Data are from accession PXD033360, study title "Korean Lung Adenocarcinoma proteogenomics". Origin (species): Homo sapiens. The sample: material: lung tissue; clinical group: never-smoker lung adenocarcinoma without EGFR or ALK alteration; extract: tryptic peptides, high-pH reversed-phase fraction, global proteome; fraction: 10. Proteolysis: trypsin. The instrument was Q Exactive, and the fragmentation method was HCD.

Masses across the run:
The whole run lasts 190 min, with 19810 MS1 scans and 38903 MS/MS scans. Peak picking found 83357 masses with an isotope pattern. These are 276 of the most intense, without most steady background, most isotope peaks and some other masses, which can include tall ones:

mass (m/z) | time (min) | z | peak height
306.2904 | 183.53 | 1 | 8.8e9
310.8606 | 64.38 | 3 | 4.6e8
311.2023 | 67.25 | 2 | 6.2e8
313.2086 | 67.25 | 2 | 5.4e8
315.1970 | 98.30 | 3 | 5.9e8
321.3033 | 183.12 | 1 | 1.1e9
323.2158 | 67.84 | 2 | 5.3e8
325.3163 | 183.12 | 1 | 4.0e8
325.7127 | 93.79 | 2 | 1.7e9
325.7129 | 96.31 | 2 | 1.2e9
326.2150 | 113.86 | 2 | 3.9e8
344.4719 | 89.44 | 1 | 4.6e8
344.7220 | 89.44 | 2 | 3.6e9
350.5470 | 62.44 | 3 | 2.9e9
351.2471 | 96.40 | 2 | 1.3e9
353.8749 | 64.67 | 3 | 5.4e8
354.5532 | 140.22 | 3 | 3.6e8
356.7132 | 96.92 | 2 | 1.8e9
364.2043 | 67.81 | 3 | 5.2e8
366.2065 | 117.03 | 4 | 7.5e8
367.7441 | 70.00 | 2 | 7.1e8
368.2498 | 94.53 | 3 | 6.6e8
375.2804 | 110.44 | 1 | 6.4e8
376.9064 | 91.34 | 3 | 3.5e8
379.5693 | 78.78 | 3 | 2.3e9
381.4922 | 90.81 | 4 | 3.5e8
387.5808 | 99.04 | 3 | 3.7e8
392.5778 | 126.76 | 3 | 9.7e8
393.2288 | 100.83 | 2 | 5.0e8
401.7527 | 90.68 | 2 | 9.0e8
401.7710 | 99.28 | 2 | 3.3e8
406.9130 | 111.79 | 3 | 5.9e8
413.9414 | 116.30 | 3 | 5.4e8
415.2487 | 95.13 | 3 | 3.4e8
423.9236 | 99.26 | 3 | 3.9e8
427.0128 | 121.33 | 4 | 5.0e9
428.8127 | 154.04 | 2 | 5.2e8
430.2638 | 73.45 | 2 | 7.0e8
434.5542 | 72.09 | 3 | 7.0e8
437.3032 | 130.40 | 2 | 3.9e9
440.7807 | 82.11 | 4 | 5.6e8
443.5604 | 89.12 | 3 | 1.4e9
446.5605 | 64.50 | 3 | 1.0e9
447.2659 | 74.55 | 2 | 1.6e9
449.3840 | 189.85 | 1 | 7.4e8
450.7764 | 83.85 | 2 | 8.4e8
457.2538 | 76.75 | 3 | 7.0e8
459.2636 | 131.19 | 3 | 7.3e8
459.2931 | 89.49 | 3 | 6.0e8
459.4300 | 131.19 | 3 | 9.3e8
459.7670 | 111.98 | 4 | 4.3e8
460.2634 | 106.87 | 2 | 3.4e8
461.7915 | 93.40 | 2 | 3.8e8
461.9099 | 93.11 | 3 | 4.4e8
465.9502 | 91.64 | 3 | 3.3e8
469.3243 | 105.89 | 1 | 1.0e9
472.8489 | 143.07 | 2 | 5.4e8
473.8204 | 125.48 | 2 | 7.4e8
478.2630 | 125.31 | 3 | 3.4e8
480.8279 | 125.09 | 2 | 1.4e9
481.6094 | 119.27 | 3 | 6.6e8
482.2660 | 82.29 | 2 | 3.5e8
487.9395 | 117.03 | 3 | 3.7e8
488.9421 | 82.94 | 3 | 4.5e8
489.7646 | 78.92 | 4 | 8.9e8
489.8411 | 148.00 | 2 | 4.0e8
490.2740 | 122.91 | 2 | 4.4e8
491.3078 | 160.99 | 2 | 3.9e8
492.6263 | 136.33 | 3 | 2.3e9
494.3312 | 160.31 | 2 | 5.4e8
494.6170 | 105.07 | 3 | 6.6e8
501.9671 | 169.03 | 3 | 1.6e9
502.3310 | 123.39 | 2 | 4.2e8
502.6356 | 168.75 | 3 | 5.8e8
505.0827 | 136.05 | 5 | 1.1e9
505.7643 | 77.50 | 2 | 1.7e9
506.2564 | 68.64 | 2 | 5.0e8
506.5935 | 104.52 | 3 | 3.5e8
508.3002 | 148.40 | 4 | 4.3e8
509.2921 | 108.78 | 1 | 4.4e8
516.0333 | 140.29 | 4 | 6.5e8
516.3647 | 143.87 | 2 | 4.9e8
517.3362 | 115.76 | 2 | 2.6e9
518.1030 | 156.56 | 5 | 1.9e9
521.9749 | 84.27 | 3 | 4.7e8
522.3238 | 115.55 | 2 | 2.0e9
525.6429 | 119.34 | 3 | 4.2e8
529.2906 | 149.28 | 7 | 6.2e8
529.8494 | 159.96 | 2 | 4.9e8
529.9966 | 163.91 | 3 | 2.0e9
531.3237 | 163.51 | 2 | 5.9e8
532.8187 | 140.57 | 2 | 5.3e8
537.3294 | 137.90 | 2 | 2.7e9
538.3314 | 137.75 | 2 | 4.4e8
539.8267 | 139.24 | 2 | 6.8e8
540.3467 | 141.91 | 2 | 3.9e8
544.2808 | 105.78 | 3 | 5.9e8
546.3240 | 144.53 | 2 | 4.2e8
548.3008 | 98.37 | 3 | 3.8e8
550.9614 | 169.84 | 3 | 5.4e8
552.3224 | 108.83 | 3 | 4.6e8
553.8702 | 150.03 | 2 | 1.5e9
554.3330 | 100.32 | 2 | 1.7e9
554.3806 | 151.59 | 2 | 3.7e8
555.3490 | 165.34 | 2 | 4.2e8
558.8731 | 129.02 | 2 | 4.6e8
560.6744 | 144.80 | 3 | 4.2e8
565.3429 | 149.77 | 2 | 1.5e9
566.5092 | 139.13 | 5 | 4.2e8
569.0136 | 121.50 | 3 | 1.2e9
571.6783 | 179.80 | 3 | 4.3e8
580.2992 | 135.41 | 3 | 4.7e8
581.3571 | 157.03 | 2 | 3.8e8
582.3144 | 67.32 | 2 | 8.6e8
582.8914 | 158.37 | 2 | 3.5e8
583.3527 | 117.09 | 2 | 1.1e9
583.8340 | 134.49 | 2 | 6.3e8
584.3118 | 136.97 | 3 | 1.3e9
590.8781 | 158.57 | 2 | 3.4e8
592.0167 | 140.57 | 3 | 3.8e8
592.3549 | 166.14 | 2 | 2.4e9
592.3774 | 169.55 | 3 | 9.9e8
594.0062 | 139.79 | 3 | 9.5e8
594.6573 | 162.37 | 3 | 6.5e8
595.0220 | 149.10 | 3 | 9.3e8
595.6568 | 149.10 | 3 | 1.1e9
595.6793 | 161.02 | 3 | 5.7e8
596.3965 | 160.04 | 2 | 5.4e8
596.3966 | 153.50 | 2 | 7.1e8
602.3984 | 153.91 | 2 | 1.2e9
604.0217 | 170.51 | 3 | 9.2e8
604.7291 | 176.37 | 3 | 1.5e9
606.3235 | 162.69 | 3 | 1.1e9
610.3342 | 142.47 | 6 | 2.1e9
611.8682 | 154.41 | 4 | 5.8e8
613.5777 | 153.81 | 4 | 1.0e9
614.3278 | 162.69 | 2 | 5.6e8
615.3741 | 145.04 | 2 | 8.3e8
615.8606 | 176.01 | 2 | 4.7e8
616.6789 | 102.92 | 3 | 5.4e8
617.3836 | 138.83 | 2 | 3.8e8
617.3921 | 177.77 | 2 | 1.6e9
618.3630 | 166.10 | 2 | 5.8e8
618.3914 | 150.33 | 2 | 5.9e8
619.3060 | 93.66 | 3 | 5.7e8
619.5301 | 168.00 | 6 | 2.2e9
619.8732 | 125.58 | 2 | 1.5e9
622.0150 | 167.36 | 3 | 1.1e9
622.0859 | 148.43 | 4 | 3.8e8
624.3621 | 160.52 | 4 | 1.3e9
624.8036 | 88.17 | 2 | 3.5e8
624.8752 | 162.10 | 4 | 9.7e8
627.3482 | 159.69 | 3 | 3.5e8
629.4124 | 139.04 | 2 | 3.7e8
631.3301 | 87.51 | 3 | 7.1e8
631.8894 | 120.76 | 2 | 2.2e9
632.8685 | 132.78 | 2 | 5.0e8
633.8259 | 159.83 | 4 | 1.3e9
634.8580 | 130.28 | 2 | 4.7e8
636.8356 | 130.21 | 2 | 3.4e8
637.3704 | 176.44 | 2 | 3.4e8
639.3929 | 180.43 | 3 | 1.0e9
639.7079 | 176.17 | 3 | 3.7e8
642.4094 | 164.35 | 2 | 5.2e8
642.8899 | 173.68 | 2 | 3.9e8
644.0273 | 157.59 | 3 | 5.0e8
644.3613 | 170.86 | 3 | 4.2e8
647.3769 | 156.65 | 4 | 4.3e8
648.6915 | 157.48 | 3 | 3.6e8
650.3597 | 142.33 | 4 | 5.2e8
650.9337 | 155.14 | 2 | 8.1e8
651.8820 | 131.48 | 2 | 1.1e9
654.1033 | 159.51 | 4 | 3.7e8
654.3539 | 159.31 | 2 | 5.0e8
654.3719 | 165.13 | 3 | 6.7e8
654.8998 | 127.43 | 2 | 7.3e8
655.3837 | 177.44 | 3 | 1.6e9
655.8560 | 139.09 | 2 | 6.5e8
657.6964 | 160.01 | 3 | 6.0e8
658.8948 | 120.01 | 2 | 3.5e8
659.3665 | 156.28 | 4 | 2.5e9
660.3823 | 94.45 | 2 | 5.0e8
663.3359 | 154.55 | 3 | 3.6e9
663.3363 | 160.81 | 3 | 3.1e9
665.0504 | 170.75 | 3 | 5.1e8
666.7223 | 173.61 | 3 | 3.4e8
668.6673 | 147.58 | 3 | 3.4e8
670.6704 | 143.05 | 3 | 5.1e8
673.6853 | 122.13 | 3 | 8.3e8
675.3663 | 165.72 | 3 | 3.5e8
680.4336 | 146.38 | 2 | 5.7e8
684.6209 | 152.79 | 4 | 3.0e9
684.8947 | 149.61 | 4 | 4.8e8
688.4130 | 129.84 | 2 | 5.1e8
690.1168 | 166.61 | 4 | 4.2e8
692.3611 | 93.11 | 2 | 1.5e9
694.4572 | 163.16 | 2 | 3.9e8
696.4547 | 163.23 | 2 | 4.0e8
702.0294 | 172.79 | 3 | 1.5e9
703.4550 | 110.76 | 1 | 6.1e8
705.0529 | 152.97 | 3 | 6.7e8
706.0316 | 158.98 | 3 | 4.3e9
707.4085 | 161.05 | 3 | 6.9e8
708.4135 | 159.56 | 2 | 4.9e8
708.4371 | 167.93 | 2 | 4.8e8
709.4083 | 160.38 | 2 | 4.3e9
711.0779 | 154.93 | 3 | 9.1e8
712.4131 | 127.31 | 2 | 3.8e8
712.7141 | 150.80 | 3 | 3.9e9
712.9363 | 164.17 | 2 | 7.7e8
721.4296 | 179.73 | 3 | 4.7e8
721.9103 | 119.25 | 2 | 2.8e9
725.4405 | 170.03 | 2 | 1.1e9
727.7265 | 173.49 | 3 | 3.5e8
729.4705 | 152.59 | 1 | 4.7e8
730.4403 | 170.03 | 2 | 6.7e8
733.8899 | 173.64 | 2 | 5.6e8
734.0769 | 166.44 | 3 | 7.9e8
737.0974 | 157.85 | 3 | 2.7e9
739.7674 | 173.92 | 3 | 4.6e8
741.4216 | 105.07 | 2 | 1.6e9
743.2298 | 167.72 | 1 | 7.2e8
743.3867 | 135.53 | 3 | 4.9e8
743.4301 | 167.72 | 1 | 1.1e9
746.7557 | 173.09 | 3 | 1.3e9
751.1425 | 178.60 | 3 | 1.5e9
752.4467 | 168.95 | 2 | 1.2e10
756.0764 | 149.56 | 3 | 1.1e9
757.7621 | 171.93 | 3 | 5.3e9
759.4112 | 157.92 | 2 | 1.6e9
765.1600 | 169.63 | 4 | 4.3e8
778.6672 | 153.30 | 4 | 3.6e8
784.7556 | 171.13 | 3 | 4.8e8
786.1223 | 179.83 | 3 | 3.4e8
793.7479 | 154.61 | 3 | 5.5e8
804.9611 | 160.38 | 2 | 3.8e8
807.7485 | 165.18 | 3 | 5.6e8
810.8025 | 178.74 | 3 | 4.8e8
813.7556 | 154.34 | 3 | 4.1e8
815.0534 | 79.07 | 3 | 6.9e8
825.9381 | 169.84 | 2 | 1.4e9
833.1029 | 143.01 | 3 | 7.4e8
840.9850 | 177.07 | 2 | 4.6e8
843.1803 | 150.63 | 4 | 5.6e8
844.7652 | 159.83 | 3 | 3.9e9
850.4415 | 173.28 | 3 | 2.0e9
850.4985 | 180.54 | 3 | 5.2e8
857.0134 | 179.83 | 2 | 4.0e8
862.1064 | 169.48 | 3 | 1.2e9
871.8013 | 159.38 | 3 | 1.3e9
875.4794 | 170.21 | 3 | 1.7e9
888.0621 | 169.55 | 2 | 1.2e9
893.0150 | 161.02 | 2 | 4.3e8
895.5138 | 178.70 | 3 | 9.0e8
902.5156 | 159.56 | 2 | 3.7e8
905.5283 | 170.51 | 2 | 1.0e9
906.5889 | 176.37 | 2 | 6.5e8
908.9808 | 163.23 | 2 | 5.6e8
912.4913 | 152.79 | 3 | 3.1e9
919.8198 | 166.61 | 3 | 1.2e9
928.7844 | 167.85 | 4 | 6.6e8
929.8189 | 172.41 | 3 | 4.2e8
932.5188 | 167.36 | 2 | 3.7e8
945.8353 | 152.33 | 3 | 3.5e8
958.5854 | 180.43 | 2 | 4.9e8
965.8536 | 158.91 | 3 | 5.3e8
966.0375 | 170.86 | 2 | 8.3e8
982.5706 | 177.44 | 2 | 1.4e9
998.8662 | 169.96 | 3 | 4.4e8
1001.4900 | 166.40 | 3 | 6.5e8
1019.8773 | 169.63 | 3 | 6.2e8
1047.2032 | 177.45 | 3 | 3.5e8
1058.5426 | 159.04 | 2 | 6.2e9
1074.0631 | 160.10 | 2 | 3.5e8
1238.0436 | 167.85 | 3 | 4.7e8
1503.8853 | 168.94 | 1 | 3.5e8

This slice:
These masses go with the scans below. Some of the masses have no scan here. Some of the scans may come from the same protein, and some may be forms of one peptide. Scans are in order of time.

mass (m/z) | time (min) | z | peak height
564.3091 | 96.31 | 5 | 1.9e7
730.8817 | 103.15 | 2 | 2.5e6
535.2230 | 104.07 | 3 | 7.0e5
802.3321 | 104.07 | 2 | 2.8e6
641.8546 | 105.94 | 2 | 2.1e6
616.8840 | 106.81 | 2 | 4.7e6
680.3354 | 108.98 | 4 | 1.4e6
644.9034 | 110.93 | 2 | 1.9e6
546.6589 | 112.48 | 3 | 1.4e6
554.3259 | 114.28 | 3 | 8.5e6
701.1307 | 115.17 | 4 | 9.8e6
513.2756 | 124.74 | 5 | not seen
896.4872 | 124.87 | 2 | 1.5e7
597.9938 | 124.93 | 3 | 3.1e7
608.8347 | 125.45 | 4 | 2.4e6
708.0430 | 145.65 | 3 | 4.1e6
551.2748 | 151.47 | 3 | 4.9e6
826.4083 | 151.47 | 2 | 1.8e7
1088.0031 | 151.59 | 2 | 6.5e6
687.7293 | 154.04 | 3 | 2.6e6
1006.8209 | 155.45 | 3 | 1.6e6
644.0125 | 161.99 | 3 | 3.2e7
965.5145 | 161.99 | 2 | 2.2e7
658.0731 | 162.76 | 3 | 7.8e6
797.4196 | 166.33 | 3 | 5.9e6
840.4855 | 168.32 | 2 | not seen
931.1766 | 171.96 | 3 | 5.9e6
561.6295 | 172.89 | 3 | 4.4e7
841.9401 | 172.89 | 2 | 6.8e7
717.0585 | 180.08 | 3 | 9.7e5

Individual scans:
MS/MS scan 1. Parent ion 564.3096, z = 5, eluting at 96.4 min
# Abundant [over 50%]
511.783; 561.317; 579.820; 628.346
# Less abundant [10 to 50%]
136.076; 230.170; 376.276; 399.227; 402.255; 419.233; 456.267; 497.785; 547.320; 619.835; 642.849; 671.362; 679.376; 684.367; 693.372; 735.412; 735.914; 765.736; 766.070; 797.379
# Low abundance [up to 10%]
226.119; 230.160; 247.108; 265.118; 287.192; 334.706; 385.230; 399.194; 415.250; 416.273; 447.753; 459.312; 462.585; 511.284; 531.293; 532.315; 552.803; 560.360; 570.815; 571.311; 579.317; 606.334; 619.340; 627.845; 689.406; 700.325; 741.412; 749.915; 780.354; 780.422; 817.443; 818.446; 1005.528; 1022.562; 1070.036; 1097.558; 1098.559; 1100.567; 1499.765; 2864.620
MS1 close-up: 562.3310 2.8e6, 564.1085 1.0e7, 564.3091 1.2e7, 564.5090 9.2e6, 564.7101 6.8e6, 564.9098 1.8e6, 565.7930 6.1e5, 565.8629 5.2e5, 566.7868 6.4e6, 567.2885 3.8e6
Peak annotations: 376.276 is y_1; 287.192 is b_1; 415.250 is b_2; 334.706 is b_4^2; 399.227 is b_5^2; 447.753 is b_6^2; 1022.562 is b_7; 511.783 is b_7^2; 561.317 is b_8^2; 642.849 is b_9^2; 693.372 is b_10^2; 749.915 is b_11^2; 459.312 is y_2-H2O; 230.160 is y_2-H2O^2; 560.360 is y_3-CH4SO; 689.406 is y_4-CH4SO; 818.446 is y_5-CH4SO; 780.422 is b_5-NH3; 1005.528 is b_7-NH3; 552.803 is b_8-NH3^2; 684.367 is b_10-H2O^2; 136.076 is Y immonium; 230.170 is intact tag
Peptide: (+229.16)-GQPREPQVYTLPPSREEM(+15.99)TK(+229.16)
Probability: 90%

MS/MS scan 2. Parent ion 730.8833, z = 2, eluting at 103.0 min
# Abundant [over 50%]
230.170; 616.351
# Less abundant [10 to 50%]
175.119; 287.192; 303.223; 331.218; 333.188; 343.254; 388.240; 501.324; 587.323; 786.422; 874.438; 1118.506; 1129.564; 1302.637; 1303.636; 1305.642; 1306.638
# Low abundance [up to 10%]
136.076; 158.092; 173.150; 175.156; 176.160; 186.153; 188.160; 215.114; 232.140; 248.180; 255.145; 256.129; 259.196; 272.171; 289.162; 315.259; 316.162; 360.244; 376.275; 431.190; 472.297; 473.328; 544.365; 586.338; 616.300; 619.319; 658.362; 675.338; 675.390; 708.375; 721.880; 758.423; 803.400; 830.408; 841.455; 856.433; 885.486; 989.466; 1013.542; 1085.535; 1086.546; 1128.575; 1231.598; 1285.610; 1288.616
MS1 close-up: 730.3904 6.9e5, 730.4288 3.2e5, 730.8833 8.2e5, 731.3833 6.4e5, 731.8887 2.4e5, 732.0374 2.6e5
Peak annotations: 175.119 is y_1; 232.140 is y_2; 333.188 is y_3; 675.338 is y_6; 803.400 is y_7; 874.438 is y_8; 989.466 is y_9; 1118.506 is y_10; 343.254 is b_1; 472.297 is b_2; 587.323 is b_3; 658.362 is b_4; 786.422 is b_5; 885.486 is b_6; 1013.542 is b_7; 1128.575 is b_8; 158.092 is y_1-NH3; 215.114 is y_2-NH3; 316.162 is y_3-NH3; 431.190 is y_4-NH3; 856.433 is y_8-H2O; 315.259 is a_1; 758.423 is a_5; 721.880 is prec-H2O^2; 230.170 is intact tag
Peptide: (+229.16)-IEDAQVQDTGR
Probability: 99%

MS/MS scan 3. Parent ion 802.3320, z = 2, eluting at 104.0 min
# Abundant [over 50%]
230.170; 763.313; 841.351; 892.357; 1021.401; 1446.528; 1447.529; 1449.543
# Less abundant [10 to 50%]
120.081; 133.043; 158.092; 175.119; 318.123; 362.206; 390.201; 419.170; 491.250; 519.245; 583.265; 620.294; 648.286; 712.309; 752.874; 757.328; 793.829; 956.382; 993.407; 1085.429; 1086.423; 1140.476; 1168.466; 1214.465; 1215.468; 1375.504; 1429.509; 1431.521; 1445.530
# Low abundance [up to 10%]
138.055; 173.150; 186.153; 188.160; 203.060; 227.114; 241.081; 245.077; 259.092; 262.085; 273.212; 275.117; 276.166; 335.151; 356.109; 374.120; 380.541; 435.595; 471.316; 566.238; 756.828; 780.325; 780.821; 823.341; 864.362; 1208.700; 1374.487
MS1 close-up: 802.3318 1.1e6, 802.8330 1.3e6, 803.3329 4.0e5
Peak annotations: 175.119 is y_1; 335.151 is y_2; 583.265 is y_4; 712.309 is y_5; 841.351 is y_6; 956.382 is y_7; 1085.429 is y_8; 1214.465 is y_9; 390.201 is b_1; 519.245 is b_2; 648.286 is b_3; 763.313 is b_4; 892.357 is b_5; 1021.401 is b_6; 1168.466 is b_7; 158.092 is y_1-NH3; 318.123 is y_2-NH3; 419.170 is y_3-NH3; 566.238 is y_4-NH3; 823.341 is y_6-H2O; 362.206 is a_1; 491.250 is a_2; 620.294 is a_3; 864.362 is a_5; 993.407 is a_6; 1140.476 is a_7; 793.829 is prec-NH3^2; 241.081 is internal-EE-H2O; 245.077 is internal-ED; 259.092 is internal-EE; 262.085 is internal-TC(+57.02); 356.109 is internal-EED-H2O; 374.120 is internal-EED; 120.081 is F immonium; 133.043 is C(cam) immonium; 230.170 is intact tag; 1086.423 is y_8+i; 1215.468 is y_9+i
Peptide: (+229.16)-C(+57.02)EEDEEFTC(+57.02)R
Probability: 99%

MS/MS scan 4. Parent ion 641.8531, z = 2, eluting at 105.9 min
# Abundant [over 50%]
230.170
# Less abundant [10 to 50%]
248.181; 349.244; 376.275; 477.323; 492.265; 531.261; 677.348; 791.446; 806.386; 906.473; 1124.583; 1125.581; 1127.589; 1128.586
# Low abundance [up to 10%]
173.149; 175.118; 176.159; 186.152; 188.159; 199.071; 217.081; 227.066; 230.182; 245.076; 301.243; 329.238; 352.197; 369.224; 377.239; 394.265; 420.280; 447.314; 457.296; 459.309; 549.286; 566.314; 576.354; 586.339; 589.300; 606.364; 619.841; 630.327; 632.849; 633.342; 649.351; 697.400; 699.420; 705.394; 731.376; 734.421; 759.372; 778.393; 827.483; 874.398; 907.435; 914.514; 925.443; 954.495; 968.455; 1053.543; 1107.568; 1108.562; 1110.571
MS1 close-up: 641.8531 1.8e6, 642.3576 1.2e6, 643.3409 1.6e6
Peak annotations: 376.275 is y_1; 477.323 is y_2; 606.364 is y_3; 734.421 is y_4; 791.446 is y_5; 906.473 is y_6; 377.239 is b_1; 492.265 is b_2; 549.286 is b_3; 677.348 is b_4; 806.386 is b_5; 907.435 is b_6; 459.309 is y_2-H2O; 349.244 is a_1; 649.351 is a_4; 778.393 is a_5; 632.849 is prec-H2O^2; 633.342 is prec-NH3^2; 230.170 is intact tag
Peptide: (+229.16)-FDGQETK(+229.16)
Probability: 99%
Probably co-isolated: (+229.16)-DADVEDEDTEEAK(+229.16) [z=3] - 447.314 is y_2; 531.261 is b_3; 576.354 is y_3; 630.327 is b_4; 705.394 is y_4; 759.372 is b_5; 874.398 is b_6

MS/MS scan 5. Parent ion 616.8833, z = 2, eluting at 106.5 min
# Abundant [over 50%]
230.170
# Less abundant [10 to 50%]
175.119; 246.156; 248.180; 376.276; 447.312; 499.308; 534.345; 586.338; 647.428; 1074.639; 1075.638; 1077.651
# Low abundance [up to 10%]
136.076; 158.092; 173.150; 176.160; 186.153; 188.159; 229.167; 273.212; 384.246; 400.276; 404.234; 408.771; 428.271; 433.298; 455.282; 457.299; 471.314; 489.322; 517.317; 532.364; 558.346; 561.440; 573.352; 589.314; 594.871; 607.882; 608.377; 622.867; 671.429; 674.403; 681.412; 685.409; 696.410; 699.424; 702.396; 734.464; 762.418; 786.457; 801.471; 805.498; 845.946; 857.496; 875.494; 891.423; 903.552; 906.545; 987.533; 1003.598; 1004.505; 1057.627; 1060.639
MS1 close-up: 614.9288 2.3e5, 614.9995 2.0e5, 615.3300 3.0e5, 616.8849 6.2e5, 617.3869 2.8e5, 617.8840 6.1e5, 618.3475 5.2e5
Peak annotations: 376.276 is y_1; 447.312 is y_2; 534.345 is y_3; 647.428 is y_4; 734.464 is y_5; 805.498 is y_6; 906.545 is y_7; 428.271 is b_2; 499.308 is b_3; 586.338 is b_4; 699.424 is b_5; 786.457 is b_6; 857.496 is b_7; 517.317 is y_3-NH3; 681.412 is b_5-H2O; 400.276 is a_2; 471.314 is a_3; 558.346 is a_4; 671.429 is a_5; 607.882 is prec-H2O^2; 608.377 is prec-NH3^2; 230.170 is intact tag
Peptide: (+229.16)-PTASISAK(+229.16)
Probability: 99%

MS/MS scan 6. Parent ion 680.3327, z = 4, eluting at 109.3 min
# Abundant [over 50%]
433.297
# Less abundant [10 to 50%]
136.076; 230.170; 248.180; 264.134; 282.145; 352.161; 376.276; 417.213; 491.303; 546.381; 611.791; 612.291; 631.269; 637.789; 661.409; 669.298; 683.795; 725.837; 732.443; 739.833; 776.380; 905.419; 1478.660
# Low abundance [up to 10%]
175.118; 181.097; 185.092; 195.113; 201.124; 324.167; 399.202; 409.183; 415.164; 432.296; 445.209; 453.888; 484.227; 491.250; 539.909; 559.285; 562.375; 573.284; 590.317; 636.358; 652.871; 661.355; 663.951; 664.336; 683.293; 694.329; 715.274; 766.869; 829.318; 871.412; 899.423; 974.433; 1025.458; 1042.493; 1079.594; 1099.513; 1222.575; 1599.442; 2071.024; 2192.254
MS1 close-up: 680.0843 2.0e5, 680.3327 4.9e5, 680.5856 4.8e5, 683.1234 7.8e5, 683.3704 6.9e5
Peak annotations: 376.276 is y_1; 433.297 is y_2; 546.381 is y_3; 661.409 is y_4; 732.443 is y_5; 1079.594 is y_8; 352.161 is b_3; 409.183 is b_4; 1025.458 is b_9; 636.358 is y_10-H2O^2; 1478.660 is b_13-CH4SO; 324.167 is a_3; 264.134 is internal-PPS-H2O; 282.145 is internal-PPS; 445.209 is internal-PPSY; 631.269 is internal-PPSYAD; 136.076 is Y immonium; 230.170 is intact tag
Peptide: (+42.01)-ATHGQTC(+57.02)ARPM(+15.99)C(+57.02)IPPSYADLGK(+229.16)
Probability: 90%

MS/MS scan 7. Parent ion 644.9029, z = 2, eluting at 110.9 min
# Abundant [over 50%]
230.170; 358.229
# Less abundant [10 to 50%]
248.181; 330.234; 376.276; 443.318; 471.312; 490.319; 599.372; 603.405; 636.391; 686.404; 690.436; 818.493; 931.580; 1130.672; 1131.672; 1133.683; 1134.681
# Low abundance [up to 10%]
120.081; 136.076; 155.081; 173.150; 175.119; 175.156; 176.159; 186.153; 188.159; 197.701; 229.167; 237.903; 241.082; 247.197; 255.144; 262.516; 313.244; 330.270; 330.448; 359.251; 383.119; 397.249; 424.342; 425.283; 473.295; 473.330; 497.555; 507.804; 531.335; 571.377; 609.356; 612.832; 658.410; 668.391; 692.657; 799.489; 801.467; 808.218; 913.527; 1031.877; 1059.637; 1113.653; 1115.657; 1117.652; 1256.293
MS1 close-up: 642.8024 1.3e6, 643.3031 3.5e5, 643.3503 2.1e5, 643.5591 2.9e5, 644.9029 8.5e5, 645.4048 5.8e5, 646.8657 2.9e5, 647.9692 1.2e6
Peak annotations: 376.276 is y_1; 490.319 is y_2; 603.405 is y_3; 690.436 is y_4; 818.493 is y_5; 931.580 is y_6; 358.229 is b_1; 471.312 is b_2; 599.372 is b_3; 686.404 is b_4; 799.489 is b_5; 913.527 is b_6; 359.251 is y_1-NH3; 473.295 is y_2-NH3; 801.467 is y_5-NH3; 668.391 is b_4-H2O; 330.234 is a_1; 443.318 is a_2; 571.377 is a_3; 658.410 is a_4; 636.391 is prec-NH3^2; 230.170 is intact tag
Peptide: (+229.16)-QIQSLNK(+229.16)
Probability: 99%

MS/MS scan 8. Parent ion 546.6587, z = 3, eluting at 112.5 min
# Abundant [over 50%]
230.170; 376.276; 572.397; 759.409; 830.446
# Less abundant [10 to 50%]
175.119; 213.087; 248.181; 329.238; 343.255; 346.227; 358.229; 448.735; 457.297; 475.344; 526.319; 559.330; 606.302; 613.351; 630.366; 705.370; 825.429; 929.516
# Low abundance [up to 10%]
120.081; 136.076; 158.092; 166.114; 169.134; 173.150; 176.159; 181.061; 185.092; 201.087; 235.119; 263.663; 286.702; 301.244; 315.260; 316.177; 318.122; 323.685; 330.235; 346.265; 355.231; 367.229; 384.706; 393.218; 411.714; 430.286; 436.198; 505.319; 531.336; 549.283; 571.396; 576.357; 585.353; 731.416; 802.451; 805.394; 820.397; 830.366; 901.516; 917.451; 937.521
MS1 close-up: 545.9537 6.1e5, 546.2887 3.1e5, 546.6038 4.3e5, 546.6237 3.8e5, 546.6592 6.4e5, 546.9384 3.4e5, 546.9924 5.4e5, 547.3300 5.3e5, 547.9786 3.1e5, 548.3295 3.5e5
Peak annotations: 376.276 is y_1; 475.344 is y_2; 572.397 is y_3; 286.702 is y_3^2; 355.231 is y_4^2; 343.255 is b_1; 430.286 is b_2; 559.330 is b_3; 630.366 is b_4; 759.409 is b_5; 830.446 is b_6; 929.516 is b_7; 315.260 is a_1; 531.336 is a_3; 731.416 is a_5; 802.451 is a_6; 901.516 is a_7; 201.087 is internal-EA; 235.119 is internal-HP; 230.170 is intact tag
Peptide: (+229.16)-ISEAEAVHPVK(+229.16)
Probability: 99%

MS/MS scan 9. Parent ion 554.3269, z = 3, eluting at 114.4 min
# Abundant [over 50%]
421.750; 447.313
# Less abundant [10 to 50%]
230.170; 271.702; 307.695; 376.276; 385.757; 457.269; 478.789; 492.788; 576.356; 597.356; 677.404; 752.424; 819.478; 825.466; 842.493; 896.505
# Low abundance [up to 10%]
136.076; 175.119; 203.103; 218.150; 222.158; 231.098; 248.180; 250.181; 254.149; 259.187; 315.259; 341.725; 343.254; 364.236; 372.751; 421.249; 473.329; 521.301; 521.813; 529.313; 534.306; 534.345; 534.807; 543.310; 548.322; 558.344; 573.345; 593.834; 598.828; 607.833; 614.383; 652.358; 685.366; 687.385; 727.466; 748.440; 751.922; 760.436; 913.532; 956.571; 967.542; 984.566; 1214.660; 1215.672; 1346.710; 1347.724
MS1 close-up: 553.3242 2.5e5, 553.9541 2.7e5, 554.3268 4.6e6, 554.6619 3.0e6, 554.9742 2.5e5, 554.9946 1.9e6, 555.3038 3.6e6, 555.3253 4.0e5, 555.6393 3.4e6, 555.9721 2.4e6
Peak annotations: 376.276 is y_1; 447.313 is y_2; 576.356 is y_3; 677.404 is y_4; 748.440 is y_5; 819.478 is y_6; 343.254 is b_1; 250.181 is b_2^2; 614.383 is b_3; 307.695 is b_3^2; 727.466 is b_4; 364.236 is b_4^2; 842.493 is b_5; 421.750 is b_5^2; 913.532 is b_6; 457.269 is b_6^2; 984.566 is b_7; 492.788 is b_7^2; 543.310 is b_8^2; 1214.660 is b_9; 607.833 is b_9^2; 558.344 is y_3-H2O; 597.356 is b_3-NH3; 825.466 is b_5-NH3; 896.505 is b_6-NH3; 967.542 is b_7-NH3; 534.306 is b_8-H2O^2; 598.828 is b_9-H2O^2; 315.259 is a_1; 956.571 is a_7; 548.322 is prec-H2O^3; 203.103 is internal-TE-CO; 231.098 is internal-TE; 230.170 is intact tag; 534.807 is b_8-H2O^2+i; 1215.672 is b_9+i
Peptide: (+229.16)-IRDIDAATEAK(+229.16)
Probability: 99%

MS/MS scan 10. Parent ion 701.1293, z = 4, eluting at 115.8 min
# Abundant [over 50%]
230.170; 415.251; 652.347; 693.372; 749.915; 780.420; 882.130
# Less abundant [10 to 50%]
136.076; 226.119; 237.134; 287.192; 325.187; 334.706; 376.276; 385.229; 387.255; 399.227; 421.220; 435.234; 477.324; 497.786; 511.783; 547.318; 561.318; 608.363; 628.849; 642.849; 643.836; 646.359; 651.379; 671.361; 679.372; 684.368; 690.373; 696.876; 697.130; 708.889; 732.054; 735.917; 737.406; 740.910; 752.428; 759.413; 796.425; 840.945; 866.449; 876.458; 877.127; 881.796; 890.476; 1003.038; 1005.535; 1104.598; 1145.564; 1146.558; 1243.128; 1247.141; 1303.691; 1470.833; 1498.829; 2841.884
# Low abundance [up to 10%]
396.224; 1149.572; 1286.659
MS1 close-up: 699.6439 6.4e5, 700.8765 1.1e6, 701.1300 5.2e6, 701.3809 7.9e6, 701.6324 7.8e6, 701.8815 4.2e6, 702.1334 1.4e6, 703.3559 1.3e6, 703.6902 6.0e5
Relative to scan 1, the neutral mass is about 16.02 Da lighter. The peaks in common include scan 1's b_4^2, b_5^2, b_7^2, b_8^2, b_9^2, b_10^2, b_11^2 and y_1.
Peak annotations: 376.276 is y_1; 477.324 is y_2; 608.363 is y_3; 737.406 is y_4; 866.449 is y_5; 1303.691 is y_9; 652.347 is y_9^2; 435.234 is y_9^3; 708.889 is y_10^2; 759.413 is y_11^2; 840.945 is y_12^2; 1003.038 is y_15^2; 796.425 is y_18^3; 287.192 is b_1; 415.251 is b_2; 334.706 is b_4^2; 399.227 is b_5^2; 511.783 is b_7^2; 561.318 is b_8^2; 642.849 is b_9^2; 693.372 is b_10^2; 1498.829 is b_11; 749.915 is b_11^2; 890.476 is b_14^2; 732.054 is b_17^3; 1286.659 is y_9-NH3; 643.836 is y_9-NH3^2; 651.379 is b_4-NH3; 780.420 is b_5-NH3; 1005.535 is b_7-NH3; 1104.598 is b_8-NH3; 684.368 is b_10-H2O^2; 740.910 is b_11-H2O^2; 387.255 is a_2; 1470.833 is a_11; 696.876 is prec-NH3^4; 226.119 is internal-QP; 325.187 is internal-PQV; 136.076 is Y immonium; 230.170 is intact tag; 697.130 is prec-NH3^4+i
Peptide: (+229.16)-GQPREPQVYTLPPSREEMTK(+229.16)
Probability: 99%

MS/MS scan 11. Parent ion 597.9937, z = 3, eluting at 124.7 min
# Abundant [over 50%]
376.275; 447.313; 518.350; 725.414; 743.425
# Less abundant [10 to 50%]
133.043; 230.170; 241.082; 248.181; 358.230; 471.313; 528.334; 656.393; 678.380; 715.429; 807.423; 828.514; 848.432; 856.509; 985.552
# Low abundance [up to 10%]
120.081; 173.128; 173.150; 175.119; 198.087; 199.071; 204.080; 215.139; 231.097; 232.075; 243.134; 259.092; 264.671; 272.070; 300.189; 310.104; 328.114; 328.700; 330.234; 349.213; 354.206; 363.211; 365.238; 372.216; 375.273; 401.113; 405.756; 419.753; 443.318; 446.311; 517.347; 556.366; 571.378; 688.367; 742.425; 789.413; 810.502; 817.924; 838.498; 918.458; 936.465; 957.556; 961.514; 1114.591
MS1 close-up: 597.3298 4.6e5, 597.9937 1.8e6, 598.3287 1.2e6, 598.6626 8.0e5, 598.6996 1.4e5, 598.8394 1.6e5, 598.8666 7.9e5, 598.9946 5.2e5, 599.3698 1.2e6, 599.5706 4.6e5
Peak annotations: 376.275 is y_1; 447.313 is y_2; 518.350 is y_3; 678.380 is y_4; 807.423 is y_5; 936.465 is y_6; 358.230 is b_1; 471.313 is b_2; 528.334 is b_3; 656.393 is b_5; 743.425 is b_6; 856.509 is b_7; 985.552 is b_8; 1114.591 is b_9; 789.413 is y_5-H2O; 918.458 is y_6-H2O; 725.414 is b_6-H2O; 838.498 is b_7-H2O; 330.234 is a_1; 443.318 is a_2; 715.429 is a_6; 828.514 is a_7; 957.556 is a_8; 204.080 is internal-C(+57.02)A-CO; 215.139 is internal-IE-CO; 231.097 is internal-EE-CO; 232.075 is internal-C(+57.02)A; 241.082 is internal-EE-H2O; 243.134 is internal-IE; 259.092 is internal-EE; 133.043 is C(cam) immonium; 230.170 is intact tag
Peptide: (+229.16)-QLGAGSIEEC(+57.02)AAK(+229.16)
Probability: 99%

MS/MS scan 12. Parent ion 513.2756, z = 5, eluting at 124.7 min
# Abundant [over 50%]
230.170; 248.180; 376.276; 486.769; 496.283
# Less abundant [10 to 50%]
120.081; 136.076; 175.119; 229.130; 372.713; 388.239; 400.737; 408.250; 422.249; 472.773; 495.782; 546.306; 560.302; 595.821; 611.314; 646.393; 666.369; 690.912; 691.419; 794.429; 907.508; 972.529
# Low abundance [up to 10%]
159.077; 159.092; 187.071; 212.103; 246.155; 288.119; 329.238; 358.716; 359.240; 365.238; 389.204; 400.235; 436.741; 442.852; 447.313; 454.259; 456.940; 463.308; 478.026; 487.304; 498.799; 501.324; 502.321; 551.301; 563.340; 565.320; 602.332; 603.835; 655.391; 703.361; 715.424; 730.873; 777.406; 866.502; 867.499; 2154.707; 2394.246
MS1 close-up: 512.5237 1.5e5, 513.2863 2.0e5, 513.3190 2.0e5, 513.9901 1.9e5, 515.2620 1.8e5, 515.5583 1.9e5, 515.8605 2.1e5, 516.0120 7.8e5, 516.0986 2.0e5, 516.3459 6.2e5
Peak annotations: 175.119 is y_1; 246.155 is y_2; 359.240 is y_3; 372.713 is b_4^2; 422.249 is b_5^2; 972.529 is b_6; 486.769 is b_6^2; 560.302 is b_7^2; 595.821 is b_8^2; 229.130 is y_2-NH3; 565.320 is y_5-H2O; 666.369 is y_6-CH4SO; 794.429 is y_7-CH4SO; 907.508 is y_8-CH4SO; 551.301 is b_7-H2O^2; 288.119 is internal-TGE; 120.081 is F immonium; 230.170 is intact tag
Peptide: (+229.16)-RETQVEFATGEILQM(+15.99)SHIAR with an M+1 precursor
Probability: 90%

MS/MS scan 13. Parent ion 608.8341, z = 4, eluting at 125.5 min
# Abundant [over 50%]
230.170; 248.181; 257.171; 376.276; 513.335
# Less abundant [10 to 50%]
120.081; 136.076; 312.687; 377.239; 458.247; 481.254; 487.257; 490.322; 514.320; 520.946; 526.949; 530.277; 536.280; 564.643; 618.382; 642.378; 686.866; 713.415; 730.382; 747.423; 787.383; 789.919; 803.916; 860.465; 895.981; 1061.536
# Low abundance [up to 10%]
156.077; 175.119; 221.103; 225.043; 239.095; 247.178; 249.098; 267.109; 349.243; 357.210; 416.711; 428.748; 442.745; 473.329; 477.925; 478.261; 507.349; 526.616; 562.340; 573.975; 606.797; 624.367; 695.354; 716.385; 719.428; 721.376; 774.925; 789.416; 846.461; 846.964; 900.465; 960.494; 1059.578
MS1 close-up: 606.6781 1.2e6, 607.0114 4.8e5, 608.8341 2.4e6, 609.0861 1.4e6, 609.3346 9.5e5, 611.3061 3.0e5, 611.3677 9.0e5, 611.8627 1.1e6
Peak annotations: 376.276 is y_1; 513.335 is y_2; 257.171 is y_2^2; 642.378 is y_3; 713.415 is y_4; 357.210 is y_4^2; 895.981 is b_14^2; 960.494 is b_15^2; 624.367 is y_3-H2O; 312.687 is y_3-H2O^2; 230.170 is intact tag
Peptide: (+229.16)-STPAAVGAM(+15.99)EDK(+229.16)SAEHK(+229.16)
Probability: 90%

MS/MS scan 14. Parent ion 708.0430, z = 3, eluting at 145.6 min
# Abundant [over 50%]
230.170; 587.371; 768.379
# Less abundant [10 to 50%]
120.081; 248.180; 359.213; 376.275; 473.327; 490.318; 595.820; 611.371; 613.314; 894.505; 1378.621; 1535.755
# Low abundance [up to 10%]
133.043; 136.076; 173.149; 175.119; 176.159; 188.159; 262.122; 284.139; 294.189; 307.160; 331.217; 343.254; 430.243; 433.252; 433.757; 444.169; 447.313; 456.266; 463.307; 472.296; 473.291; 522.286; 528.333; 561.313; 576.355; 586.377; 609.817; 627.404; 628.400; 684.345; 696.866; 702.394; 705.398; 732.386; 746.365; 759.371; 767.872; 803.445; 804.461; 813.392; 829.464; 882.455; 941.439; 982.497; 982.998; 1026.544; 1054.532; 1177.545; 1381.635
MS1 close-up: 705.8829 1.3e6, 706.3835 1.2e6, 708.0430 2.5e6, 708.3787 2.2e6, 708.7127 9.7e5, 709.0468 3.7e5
Peak annotations: 376.275 is y_1; 490.318 is y_2; 587.371 is y_3; 294.189 is y_3^2; 702.394 is y_4; 803.445 is y_5; 882.455 is y_12^2; 359.213 is b_1; 472.296 is b_2; 628.400 is b_3; 456.266 is b_5^2; 609.817 is b_7^2; 1535.755 is b_10; 768.379 is b_10^2; 473.291 is y_2-NH3; 611.371 is b_3-NH3; 894.505 is b_5-NH3; 1054.532 is b_6-NH3; 759.371 is b_10-H2O^2; 331.217 is a_1; 284.139 is internal-PW; 444.169 is internal-PWC(+57.02); 120.081 is F immonium; 133.043 is C(cam) immonium; 230.170 is intact tag
Peptide: (+229.16)-ELRPWC(+57.02)FTTDPNK(+229.16)
Probability: 99%

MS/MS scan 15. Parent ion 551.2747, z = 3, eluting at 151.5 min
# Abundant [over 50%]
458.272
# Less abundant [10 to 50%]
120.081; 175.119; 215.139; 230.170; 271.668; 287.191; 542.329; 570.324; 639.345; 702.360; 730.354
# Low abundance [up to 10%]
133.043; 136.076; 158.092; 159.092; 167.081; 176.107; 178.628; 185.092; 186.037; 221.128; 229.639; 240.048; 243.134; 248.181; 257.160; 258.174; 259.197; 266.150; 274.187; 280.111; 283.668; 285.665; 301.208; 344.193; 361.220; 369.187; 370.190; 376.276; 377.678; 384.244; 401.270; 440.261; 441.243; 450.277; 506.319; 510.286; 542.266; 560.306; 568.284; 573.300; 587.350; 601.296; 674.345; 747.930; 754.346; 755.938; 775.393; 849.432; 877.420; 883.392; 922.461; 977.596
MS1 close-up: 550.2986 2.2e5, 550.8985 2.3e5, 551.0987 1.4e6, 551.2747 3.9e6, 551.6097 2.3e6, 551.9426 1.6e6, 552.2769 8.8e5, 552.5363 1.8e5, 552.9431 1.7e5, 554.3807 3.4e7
Peak annotations: 175.119 is y_1; 274.187 is y_2; 361.220 is y_3; 458.272 is y_4; 229.639 is y_4^2; 573.300 is y_5; 674.345 is y_6; 775.393 is y_7; 922.461 is y_8; 287.191 is b_1; 384.244 is b_2; 570.324 is b_3; 730.354 is b_4; 877.420 is b_5; 158.092 is y_1-NH3; 257.160 is y_2-NH3; 344.193 is y_3-NH3; 440.261 is y_4-H2O; 441.243 is y_4-NH3; 221.128 is y_4-NH3^2; 259.197 is a_1; 542.329 is a_3; 702.360 is a_4; 849.432 is a_5; 167.081 is internal-PS-H2O; 185.092 is internal-PS; 120.081 is F immonium; 133.043 is C(cam) immonium; 159.092 is W immonium; 230.170 is intact tag
Peptide: (+229.16)-GPWC(+57.02)FTTDPSVR
Probability: 99%

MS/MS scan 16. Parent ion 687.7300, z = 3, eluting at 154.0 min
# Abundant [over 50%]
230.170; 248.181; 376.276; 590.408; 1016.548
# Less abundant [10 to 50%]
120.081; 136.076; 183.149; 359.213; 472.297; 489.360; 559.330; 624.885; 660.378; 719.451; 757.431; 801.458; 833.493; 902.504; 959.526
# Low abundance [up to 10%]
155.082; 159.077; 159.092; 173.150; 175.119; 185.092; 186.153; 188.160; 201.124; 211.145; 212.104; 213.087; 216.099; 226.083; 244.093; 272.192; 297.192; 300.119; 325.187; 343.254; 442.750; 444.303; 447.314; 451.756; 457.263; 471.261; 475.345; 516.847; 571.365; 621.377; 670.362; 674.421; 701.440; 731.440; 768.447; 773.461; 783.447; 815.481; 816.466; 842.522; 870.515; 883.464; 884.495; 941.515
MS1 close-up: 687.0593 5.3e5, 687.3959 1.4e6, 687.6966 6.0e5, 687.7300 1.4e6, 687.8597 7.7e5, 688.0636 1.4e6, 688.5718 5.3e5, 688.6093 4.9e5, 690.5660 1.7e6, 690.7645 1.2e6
Peak annotations: 376.276 is y_1; 489.360 is y_2; 590.408 is y_3; 719.451 is y_4; 833.493 is y_5; 359.213 is b_1; 472.297 is b_2; 559.330 is b_3; 801.458 is b_5; 902.504 is b_6; 959.526 is b_7; 1016.548 is b_8; 701.440 is y_4-H2O; 815.481 is y_5-H2O; 816.466 is y_5-NH3; 670.362 is b_4-H2O; 783.447 is b_5-H2O; 884.495 is b_6-H2O; 941.515 is b_7-H2O; 444.303 is a_2; 773.461 is a_5; 155.082 is internal-GP; 159.077 is internal-TG; 183.149 is internal-PI-CO; 201.124 is internal-IS; 211.145 is internal-PI; 212.104 is internal-GGP; 216.099 is internal-TGG; 226.083 is internal-NE-H2O; 244.093 is internal-NE; 325.187 is internal-PIN; 230.170 is intact tag
Peptide: (+229.16)-EISEITGGPINETLK(+229.16) with an M+2 precursor
Probability: 99%

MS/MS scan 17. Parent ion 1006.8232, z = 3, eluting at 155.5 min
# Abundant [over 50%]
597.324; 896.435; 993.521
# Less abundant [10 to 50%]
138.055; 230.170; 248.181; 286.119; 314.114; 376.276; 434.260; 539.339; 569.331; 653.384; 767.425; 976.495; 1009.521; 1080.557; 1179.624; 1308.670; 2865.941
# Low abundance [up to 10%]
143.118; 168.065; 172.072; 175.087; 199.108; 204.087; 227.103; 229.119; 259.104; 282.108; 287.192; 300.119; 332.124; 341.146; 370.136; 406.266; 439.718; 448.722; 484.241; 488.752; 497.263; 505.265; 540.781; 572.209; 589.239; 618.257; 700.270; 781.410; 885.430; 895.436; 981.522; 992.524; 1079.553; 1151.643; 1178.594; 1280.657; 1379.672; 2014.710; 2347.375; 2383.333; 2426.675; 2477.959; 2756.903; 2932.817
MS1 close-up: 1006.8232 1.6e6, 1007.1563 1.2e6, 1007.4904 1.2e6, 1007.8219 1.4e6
Peak annotations: 376.276 is y_1; 539.339 is y_2; 653.384 is y_3; 767.425 is y_4; 993.521 is y_6; 497.263 is y_6^2; 1178.594 is y_8; 1379.672 is y_10; 287.192 is b_1; 434.260 is b_2; 597.324 is b_3; 781.410 is b_5; 896.435 is b_6; 1009.521 is b_7; 976.495 is y_6-NH3; 488.752 is y_6-NH3^2; 406.266 is a_2; 569.331 is a_3; 981.522 is a_7; 172.072 is internal-NG; 199.108 is internal-PE-CO; 227.103 is internal-PE; 229.119 is internal-DI; 259.104 is internal-SNG; 282.108 is internal-PSD-H2O; 300.119 is internal-PSD; 341.146 is internal-PEN; 230.170 is intact tag
Peptide: (+229.16)-GFYPSDISVEWESNGQPENNYK(+229.16)
Probability: 99%

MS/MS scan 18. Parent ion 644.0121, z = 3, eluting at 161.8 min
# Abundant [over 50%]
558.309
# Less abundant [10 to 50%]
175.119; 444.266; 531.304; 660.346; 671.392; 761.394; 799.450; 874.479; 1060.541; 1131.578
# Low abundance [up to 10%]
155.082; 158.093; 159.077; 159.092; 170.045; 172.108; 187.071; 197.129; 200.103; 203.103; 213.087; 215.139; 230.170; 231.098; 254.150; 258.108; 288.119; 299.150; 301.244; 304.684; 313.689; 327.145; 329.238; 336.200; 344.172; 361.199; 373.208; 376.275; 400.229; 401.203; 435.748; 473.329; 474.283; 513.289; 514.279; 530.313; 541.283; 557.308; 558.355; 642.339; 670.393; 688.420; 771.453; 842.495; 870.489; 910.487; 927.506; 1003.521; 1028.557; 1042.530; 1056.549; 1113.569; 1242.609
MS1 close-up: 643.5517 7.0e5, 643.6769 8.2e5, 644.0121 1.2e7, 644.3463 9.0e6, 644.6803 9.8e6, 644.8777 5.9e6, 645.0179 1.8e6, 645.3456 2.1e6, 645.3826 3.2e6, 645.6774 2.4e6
Peak annotations: 175.119 is y_1; 361.199 is y_2; 474.283 is y_3; 531.304 is y_4; 660.346 is y_5; 761.394 is y_6; 874.479 is y_7; 1003.521 is y_8; 1060.541 is y_9; 1131.578 is y_10; 329.238 is b_1; 444.266 is b_2; 558.309 is b_3; 671.392 is b_4; 799.450 is b_5; 870.489 is b_6; 927.506 is b_7; 1056.549 is b_8; 158.093 is y_1-NH3; 344.172 is y_2-NH3; 514.279 is y_4-NH3; 642.339 is y_5-H2O; 1042.530 is y_9-H2O; 1113.569 is y_10-H2O; 1242.609 is y_11-NH3; 541.283 is b_3-NH3; 910.487 is b_7-NH3; 301.244 is a_1; 530.313 is a_3; 771.453 is a_5; 842.495 is a_6; 1028.557 is a_8; 159.077 is internal-GE-CO; 172.108 is internal-QA-CO; 187.071 is internal-GE; 197.129 is internal-LT-H2O; 200.103 is internal-QA; 203.103 is internal-TE-CO; 213.087 is internal-TE-H2O; 215.139 is internal-LT; 231.098 is internal-TE; 258.108 is internal-AGE; 288.119 is internal-TEG; 401.203 is internal-GELT; 159.092 is W immonium; 230.170 is intact tag
Peptide: (+229.16)-VDNIQAGELTEGIWR
Probability: 99%

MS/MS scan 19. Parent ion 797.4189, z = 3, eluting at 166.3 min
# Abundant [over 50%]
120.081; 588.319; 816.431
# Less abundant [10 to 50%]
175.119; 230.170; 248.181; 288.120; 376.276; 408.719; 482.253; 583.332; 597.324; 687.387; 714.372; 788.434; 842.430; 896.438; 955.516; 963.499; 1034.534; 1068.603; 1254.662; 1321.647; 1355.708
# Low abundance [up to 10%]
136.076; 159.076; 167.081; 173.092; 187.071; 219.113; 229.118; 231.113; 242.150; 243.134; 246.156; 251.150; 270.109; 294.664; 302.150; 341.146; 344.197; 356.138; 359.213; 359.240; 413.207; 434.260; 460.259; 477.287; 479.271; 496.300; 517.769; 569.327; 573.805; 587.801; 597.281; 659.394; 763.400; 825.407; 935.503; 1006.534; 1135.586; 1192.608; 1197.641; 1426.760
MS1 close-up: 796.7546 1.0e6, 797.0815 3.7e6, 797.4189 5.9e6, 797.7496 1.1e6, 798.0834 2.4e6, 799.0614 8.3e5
Peak annotations: 175.119 is y_1; 246.156 is y_2; 359.240 is y_3; 496.300 is y_4; 583.332 is y_5; 714.372 is y_6; 842.430 is y_7; 955.516 is y_8; 1068.603 is y_9; 1197.641 is y_10; 1254.662 is y_11; 1355.708 is y_12; 1426.760 is y_13; 359.213 is b_1; 460.259 is b_2; 588.319 is b_3; 687.387 is b_4; 816.431 is b_5; 963.499 is b_6; 1034.534 is b_7; 1135.586 is b_8; 1192.608 is b_9; 1321.647 is b_10; 479.271 is y_4-NH3; 825.407 is y_7-NH3; 413.207 is y_7-NH3^2; 659.394 is a_4; 788.434 is a_5; 935.503 is a_6; 1006.534 is a_7; 159.076 is internal-TG; 173.092 is internal-AT; 187.071 is internal-GE; 219.113 is internal-FA; 229.118 is internal-VE; 242.150 is internal-LQ; 243.134 is internal-EI; 251.150 is internal-HI; 270.109 is internal-TGE-H2O; 288.120 is internal-TGE; 356.138 is internal-MSH; 120.081 is F immonium; 230.170 is intact tag
Peptide: (+229.16)-ETQVEFATGEILQMSHIAR with an M+1 precursor
Probability: 99%

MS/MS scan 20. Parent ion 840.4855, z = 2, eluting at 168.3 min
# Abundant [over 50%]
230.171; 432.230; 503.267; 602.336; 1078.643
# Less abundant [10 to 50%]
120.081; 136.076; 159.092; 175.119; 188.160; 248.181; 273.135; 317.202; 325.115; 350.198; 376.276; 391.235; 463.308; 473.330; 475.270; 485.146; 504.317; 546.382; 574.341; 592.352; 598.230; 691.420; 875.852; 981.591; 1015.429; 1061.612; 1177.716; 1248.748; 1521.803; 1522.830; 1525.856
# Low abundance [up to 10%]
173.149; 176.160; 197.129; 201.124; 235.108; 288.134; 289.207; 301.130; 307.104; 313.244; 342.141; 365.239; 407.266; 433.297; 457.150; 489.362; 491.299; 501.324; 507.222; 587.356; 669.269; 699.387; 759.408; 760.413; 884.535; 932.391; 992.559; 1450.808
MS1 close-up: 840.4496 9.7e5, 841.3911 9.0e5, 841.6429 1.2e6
Peak annotations: 175.119 is y_1; 884.535 is y_7; 981.591 is y_8; 491.299 is y_8^2; 1078.643 is y_9; 1177.716 is y_10; 1248.748 is y_11; 317.202 is b_1; 432.230 is b_2; 503.267 is b_3; 602.336 is b_4; 699.387 is b_5; 992.559 is b_8; 1061.612 is y_9-NH3; 289.207 is a_1; 475.270 is a_3; 574.341 is a_4; 197.129 is internal-VP; 288.134 is internal-TW; 391.235 is internal-VPPP; 407.266 is internal-PPVI; 504.317 is internal-PPPVI; 159.092 is W immonium; 230.171 is intact tag
Peptide: (+229.16)-SDAVPPPVITWLR
Probability: 99%

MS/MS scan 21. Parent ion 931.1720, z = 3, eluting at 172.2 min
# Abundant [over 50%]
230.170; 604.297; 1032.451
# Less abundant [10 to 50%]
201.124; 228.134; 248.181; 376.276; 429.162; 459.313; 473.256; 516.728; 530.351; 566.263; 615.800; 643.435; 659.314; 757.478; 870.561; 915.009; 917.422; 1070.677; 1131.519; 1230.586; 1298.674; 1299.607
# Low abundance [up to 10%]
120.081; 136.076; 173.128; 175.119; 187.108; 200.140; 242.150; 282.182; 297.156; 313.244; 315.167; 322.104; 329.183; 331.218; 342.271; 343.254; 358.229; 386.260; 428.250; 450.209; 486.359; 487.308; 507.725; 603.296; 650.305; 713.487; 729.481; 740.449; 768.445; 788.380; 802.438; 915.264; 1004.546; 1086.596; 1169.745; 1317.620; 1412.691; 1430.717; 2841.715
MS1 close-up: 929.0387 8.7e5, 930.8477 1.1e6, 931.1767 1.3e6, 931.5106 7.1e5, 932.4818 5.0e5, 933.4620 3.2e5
Peak annotations: 376.276 is y_1; 358.229 is b_1; 473.256 is b_2; 604.297 is b_3; 788.380 is b_5; 917.422 is b_6; 1032.451 is b_7; 1131.519 is b_8; 1230.586 is b_9; 1317.620 is b_10; 459.313 is y_2-CH4SO; 530.351 is y_3-CH4SO; 643.435 is y_4-CH4SO; 757.478 is y_5-CH4SO; 870.561 is y_6-CH4SO; 1070.677 is y_8-CH4SO; 1169.745 is y_9-CH4SO; 1299.607 is b_10-H2O; 1412.691 is b_11-H2O; 297.156 is internal-QVS-H2O; 315.167 is internal-QVS; 329.183 is internal-SLQ; 428.250 is internal-VSLQ; 429.162 is internal-PSED; 230.170 is intact tag
Peptide: (+229.16)-QDMPSEDVVSLQVSLINLAM(+15.99)K(+229.16)
Probability: 99%

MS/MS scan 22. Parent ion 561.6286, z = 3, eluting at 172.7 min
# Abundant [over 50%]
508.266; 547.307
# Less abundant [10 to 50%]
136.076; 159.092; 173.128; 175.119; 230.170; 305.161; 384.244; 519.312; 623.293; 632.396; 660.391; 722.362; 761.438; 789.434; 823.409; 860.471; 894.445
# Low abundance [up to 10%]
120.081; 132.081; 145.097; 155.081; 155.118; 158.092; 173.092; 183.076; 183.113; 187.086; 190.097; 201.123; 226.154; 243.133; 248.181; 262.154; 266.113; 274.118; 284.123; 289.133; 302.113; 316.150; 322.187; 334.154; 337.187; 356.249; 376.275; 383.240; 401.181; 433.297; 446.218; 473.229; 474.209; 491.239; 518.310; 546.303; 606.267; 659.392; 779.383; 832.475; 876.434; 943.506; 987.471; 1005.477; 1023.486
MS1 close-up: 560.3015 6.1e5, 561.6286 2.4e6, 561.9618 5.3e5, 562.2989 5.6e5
Peak annotations: 175.119 is y_1; 322.187 is y_2; 508.266 is y_3; 623.293 is y_4; 722.362 is y_5; 823.409 is y_6; 894.445 is y_7; 1023.486 is y_8; 384.244 is b_2; 547.307 is b_3; 660.391 is b_4; 789.434 is b_5; 860.471 is b_6; 158.092 is y_1-NH3; 305.161 is y_2-NH3; 491.239 is y_3-NH3; 606.267 is y_4-NH3; 876.434 is y_7-H2O; 1005.477 is y_8-H2O; 943.506 is b_7-H2O; 356.249 is a_2; 519.312 is a_3; 632.396 is a_4; 761.438 is a_5; 832.475 is a_6; 145.097 is internal-AT-CO; 155.081 is internal-AT-H2O; 173.092 is internal-AT; 173.128 is internal-TV-CO; 183.113 is internal-TV-H2O; 201.123 is internal-TV; 243.133 is internal-LE; 274.118 is internal-DW-CO; 302.113 is internal-DW; 316.150 is internal-TVD; 334.154 is internal-WF; 401.181 is internal-VDW; 120.081 is F immonium; 136.076 is Y immonium; 159.092 is W immonium; 230.170 is intact tag
Peptide: (+229.16)-PGYLEATVDWFR
Probability: 99%

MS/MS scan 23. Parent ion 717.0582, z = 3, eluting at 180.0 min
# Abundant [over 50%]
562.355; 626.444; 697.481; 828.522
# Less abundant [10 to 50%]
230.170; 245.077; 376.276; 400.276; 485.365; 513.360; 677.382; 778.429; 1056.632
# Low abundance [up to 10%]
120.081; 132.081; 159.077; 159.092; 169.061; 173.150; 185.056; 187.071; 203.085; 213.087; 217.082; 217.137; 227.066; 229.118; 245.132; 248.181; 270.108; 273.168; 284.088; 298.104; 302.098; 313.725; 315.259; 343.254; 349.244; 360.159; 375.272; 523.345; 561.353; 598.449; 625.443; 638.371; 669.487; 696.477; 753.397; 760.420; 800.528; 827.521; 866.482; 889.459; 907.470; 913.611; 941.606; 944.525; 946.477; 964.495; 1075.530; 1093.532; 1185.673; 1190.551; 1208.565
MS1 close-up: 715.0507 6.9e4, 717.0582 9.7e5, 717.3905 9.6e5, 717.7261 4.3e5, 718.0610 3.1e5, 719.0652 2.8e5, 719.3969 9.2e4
Peak annotations: 376.276 is y_1; 562.355 is y_2; 677.382 is y_3; 778.429 is y_4; 907.470 is y_5; 964.495 is y_6; 1093.532 is y_7; 1208.565 is y_8; 343.254 is b_1; 400.276 is b_2; 513.360 is b_3; 626.444 is b_4; 697.481 is b_5; 828.522 is b_6; 941.606 is b_7; 1056.632 is b_8; 1185.673 is b_9; 273.168 is y_2-NH3^2; 760.420 is y_4-H2O; 889.459 is y_5-H2O; 946.477 is y_6-H2O; 1075.530 is y_7-H2O; 1190.551 is y_8-H2O; 315.259 is a_1; 485.365 is a_3; 598.449 is a_4; 669.487 is a_5; 800.528 is a_6; 913.611 is a_7; 159.077 is internal-EG-CO; 169.061 is internal-EG-H2O; 187.071 is internal-EG; 203.085 is internal-AM; 217.082 is internal-TD; 217.137 is internal-MI-CO; 227.066 is internal-DE-H2O; 229.118 is internal-ID; 245.077 is internal-DE; 245.132 is internal-MI; 284.088 is internal-DEG-H2O; 302.098 is internal-DEG; 360.159 is internal-MID; 159.092 is W immonium; 230.170 is intact tag
Peptide: (+229.16)-LGILAMIDEGETDWK(+229.16)
Probability: 99%

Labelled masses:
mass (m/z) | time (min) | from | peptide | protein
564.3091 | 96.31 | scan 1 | (+229.16)-GQPREPQVYTLPPSREEM(+15.99)TK(+229.16) | IGHG2 (or a close relative)
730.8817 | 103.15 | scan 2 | (+229.16)-IEDAQVQDTGR | HMCN1
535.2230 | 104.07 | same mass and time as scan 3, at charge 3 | (+229.16)-C(+57.02)EEDEEFTC(+57.02)R | PLG
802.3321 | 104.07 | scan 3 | (+229.16)-C(+57.02)EEDEEFTC(+57.02)R | PLG
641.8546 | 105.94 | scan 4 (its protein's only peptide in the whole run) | (+229.16)-FDGQETK(+229.16) | ERI1 (rests on one peptide)
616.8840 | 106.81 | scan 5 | (+229.16)-PTASISAK(+229.16) | VDAC2
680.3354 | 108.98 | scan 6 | (+42.01)-ATHGQTC(+57.02)ARPM(+15.99)C(+57.02)IPPSYADLGK(+229.16) | VDAC2
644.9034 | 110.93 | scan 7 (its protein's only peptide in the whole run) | (+229.16)-QIQSLNK(+229.16) | MED8 (rests on one peptide)
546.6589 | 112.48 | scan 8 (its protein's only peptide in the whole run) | (+229.16)-ISEAEAVHPVK(+229.16) | MLYCD (rests on one peptide)
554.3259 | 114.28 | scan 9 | (+229.16)-IRDIDAATEAK(+229.16) | OSBPL9
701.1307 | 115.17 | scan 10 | (+229.16)-GQPREPQVYTLPPSREEMTK(+229.16) | IGHG2 (or a close relative)
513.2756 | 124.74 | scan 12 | (+229.16)-RETQVEFATGEILQM(+15.99)SHIAR with an M+1 precursor | HMCN1
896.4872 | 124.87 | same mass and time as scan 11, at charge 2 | (+229.16)-QLGAGSIEEC(+57.02)AAK(+229.16) | PLG
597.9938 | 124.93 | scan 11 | (+229.16)-QLGAGSIEEC(+57.02)AAK(+229.16) | PLG
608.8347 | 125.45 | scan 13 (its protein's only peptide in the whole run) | (+229.16)-STPAAVGAM(+15.99)EDK(+229.16)SAEHK(+229.16) | TES (rests on one peptide)
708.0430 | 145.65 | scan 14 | (+229.16)-ELRPWC(+57.02)FTTDPNK(+229.16) | PLG
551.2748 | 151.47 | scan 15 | (+229.16)-GPWC(+57.02)FTTDPSVR | PLG
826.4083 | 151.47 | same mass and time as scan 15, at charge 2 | (+229.16)-GPWC(+57.02)FTTDPSVR | PLG
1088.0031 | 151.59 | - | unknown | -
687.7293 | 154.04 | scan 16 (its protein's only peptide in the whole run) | (+229.16)-EISEITGGPINETLK(+229.16) with an M+2 precursor | MLYCD (rests on one peptide)
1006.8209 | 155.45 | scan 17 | (+229.16)-GFYPSDISVEWESNGQPENNYK(+229.16) | IGHG2
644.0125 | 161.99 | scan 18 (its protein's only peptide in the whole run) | (+229.16)-VDNIQAGELTEGIWR | SSRP1 (rests on one peptide)
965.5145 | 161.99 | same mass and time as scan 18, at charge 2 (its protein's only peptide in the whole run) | (+229.16)-VDNIQAGELTEGIWR | SSRP1 (rests on one peptide)
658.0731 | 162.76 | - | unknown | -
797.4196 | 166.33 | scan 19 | (+229.16)-ETQVEFATGEILQMSHIAR with an M+1 precursor | HMCN1
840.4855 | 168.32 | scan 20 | (+229.16)-SDAVPPPVITWLR | HMCN1
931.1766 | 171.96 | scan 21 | (+229.16)-QDMPSEDVVSLQVSLINLAM(+15.99)K(+229.16) | VPS35
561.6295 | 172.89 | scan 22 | (+229.16)-PGYLEATVDWFR | PPA1
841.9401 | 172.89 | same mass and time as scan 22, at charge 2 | (+229.16)-PGYLEATVDWFR | PPA1
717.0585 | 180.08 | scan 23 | (+229.16)-LGILAMIDEGETDWK(+229.16) | PPA1

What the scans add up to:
- Scans 1, 10 and 17: 2 peptides of Immunoglobulin heavy constant gamma 2 (IGHG2, P01859). These scans cover residues 220-239 and 250-271 of its 395 residues. 1 of the peptides could also come from a close relative.
- Scans 2, 12, 19 and 20: 4 peptides of Hemicentin-1 (HMCN1, Q96RW7). These scans cover residues 2161-2171, 3645-3657 and 4957-4976 of its 5635 residues.
- Scans 3, 11, 14 and 15: 4 peptides of Plasminogen (PLG, P00747). These scans cover residues 40-62, 240-252 and 434-445 of its 810 residues.
- Scans 5 and 6: 2 peptides of Non-selective voltage-gated ion channel VDAC2 (VDAC2, P45880). These scans cover residues 2-23 and 240-247 of its 294 residues.
- Scans 8 and 16: 2 peptides of Malonyl-CoA decarboxylase, mitochondrial (MLYCD, O95822). These scans cover residues 212-222 and 362-376 of its 493 residues.
- Scans 22 and 23: 2 peptides of Inorganic pyrophosphatase (PPA1, Q15181). These scans cover residues 141-155 and 180-191 of its 289 residues.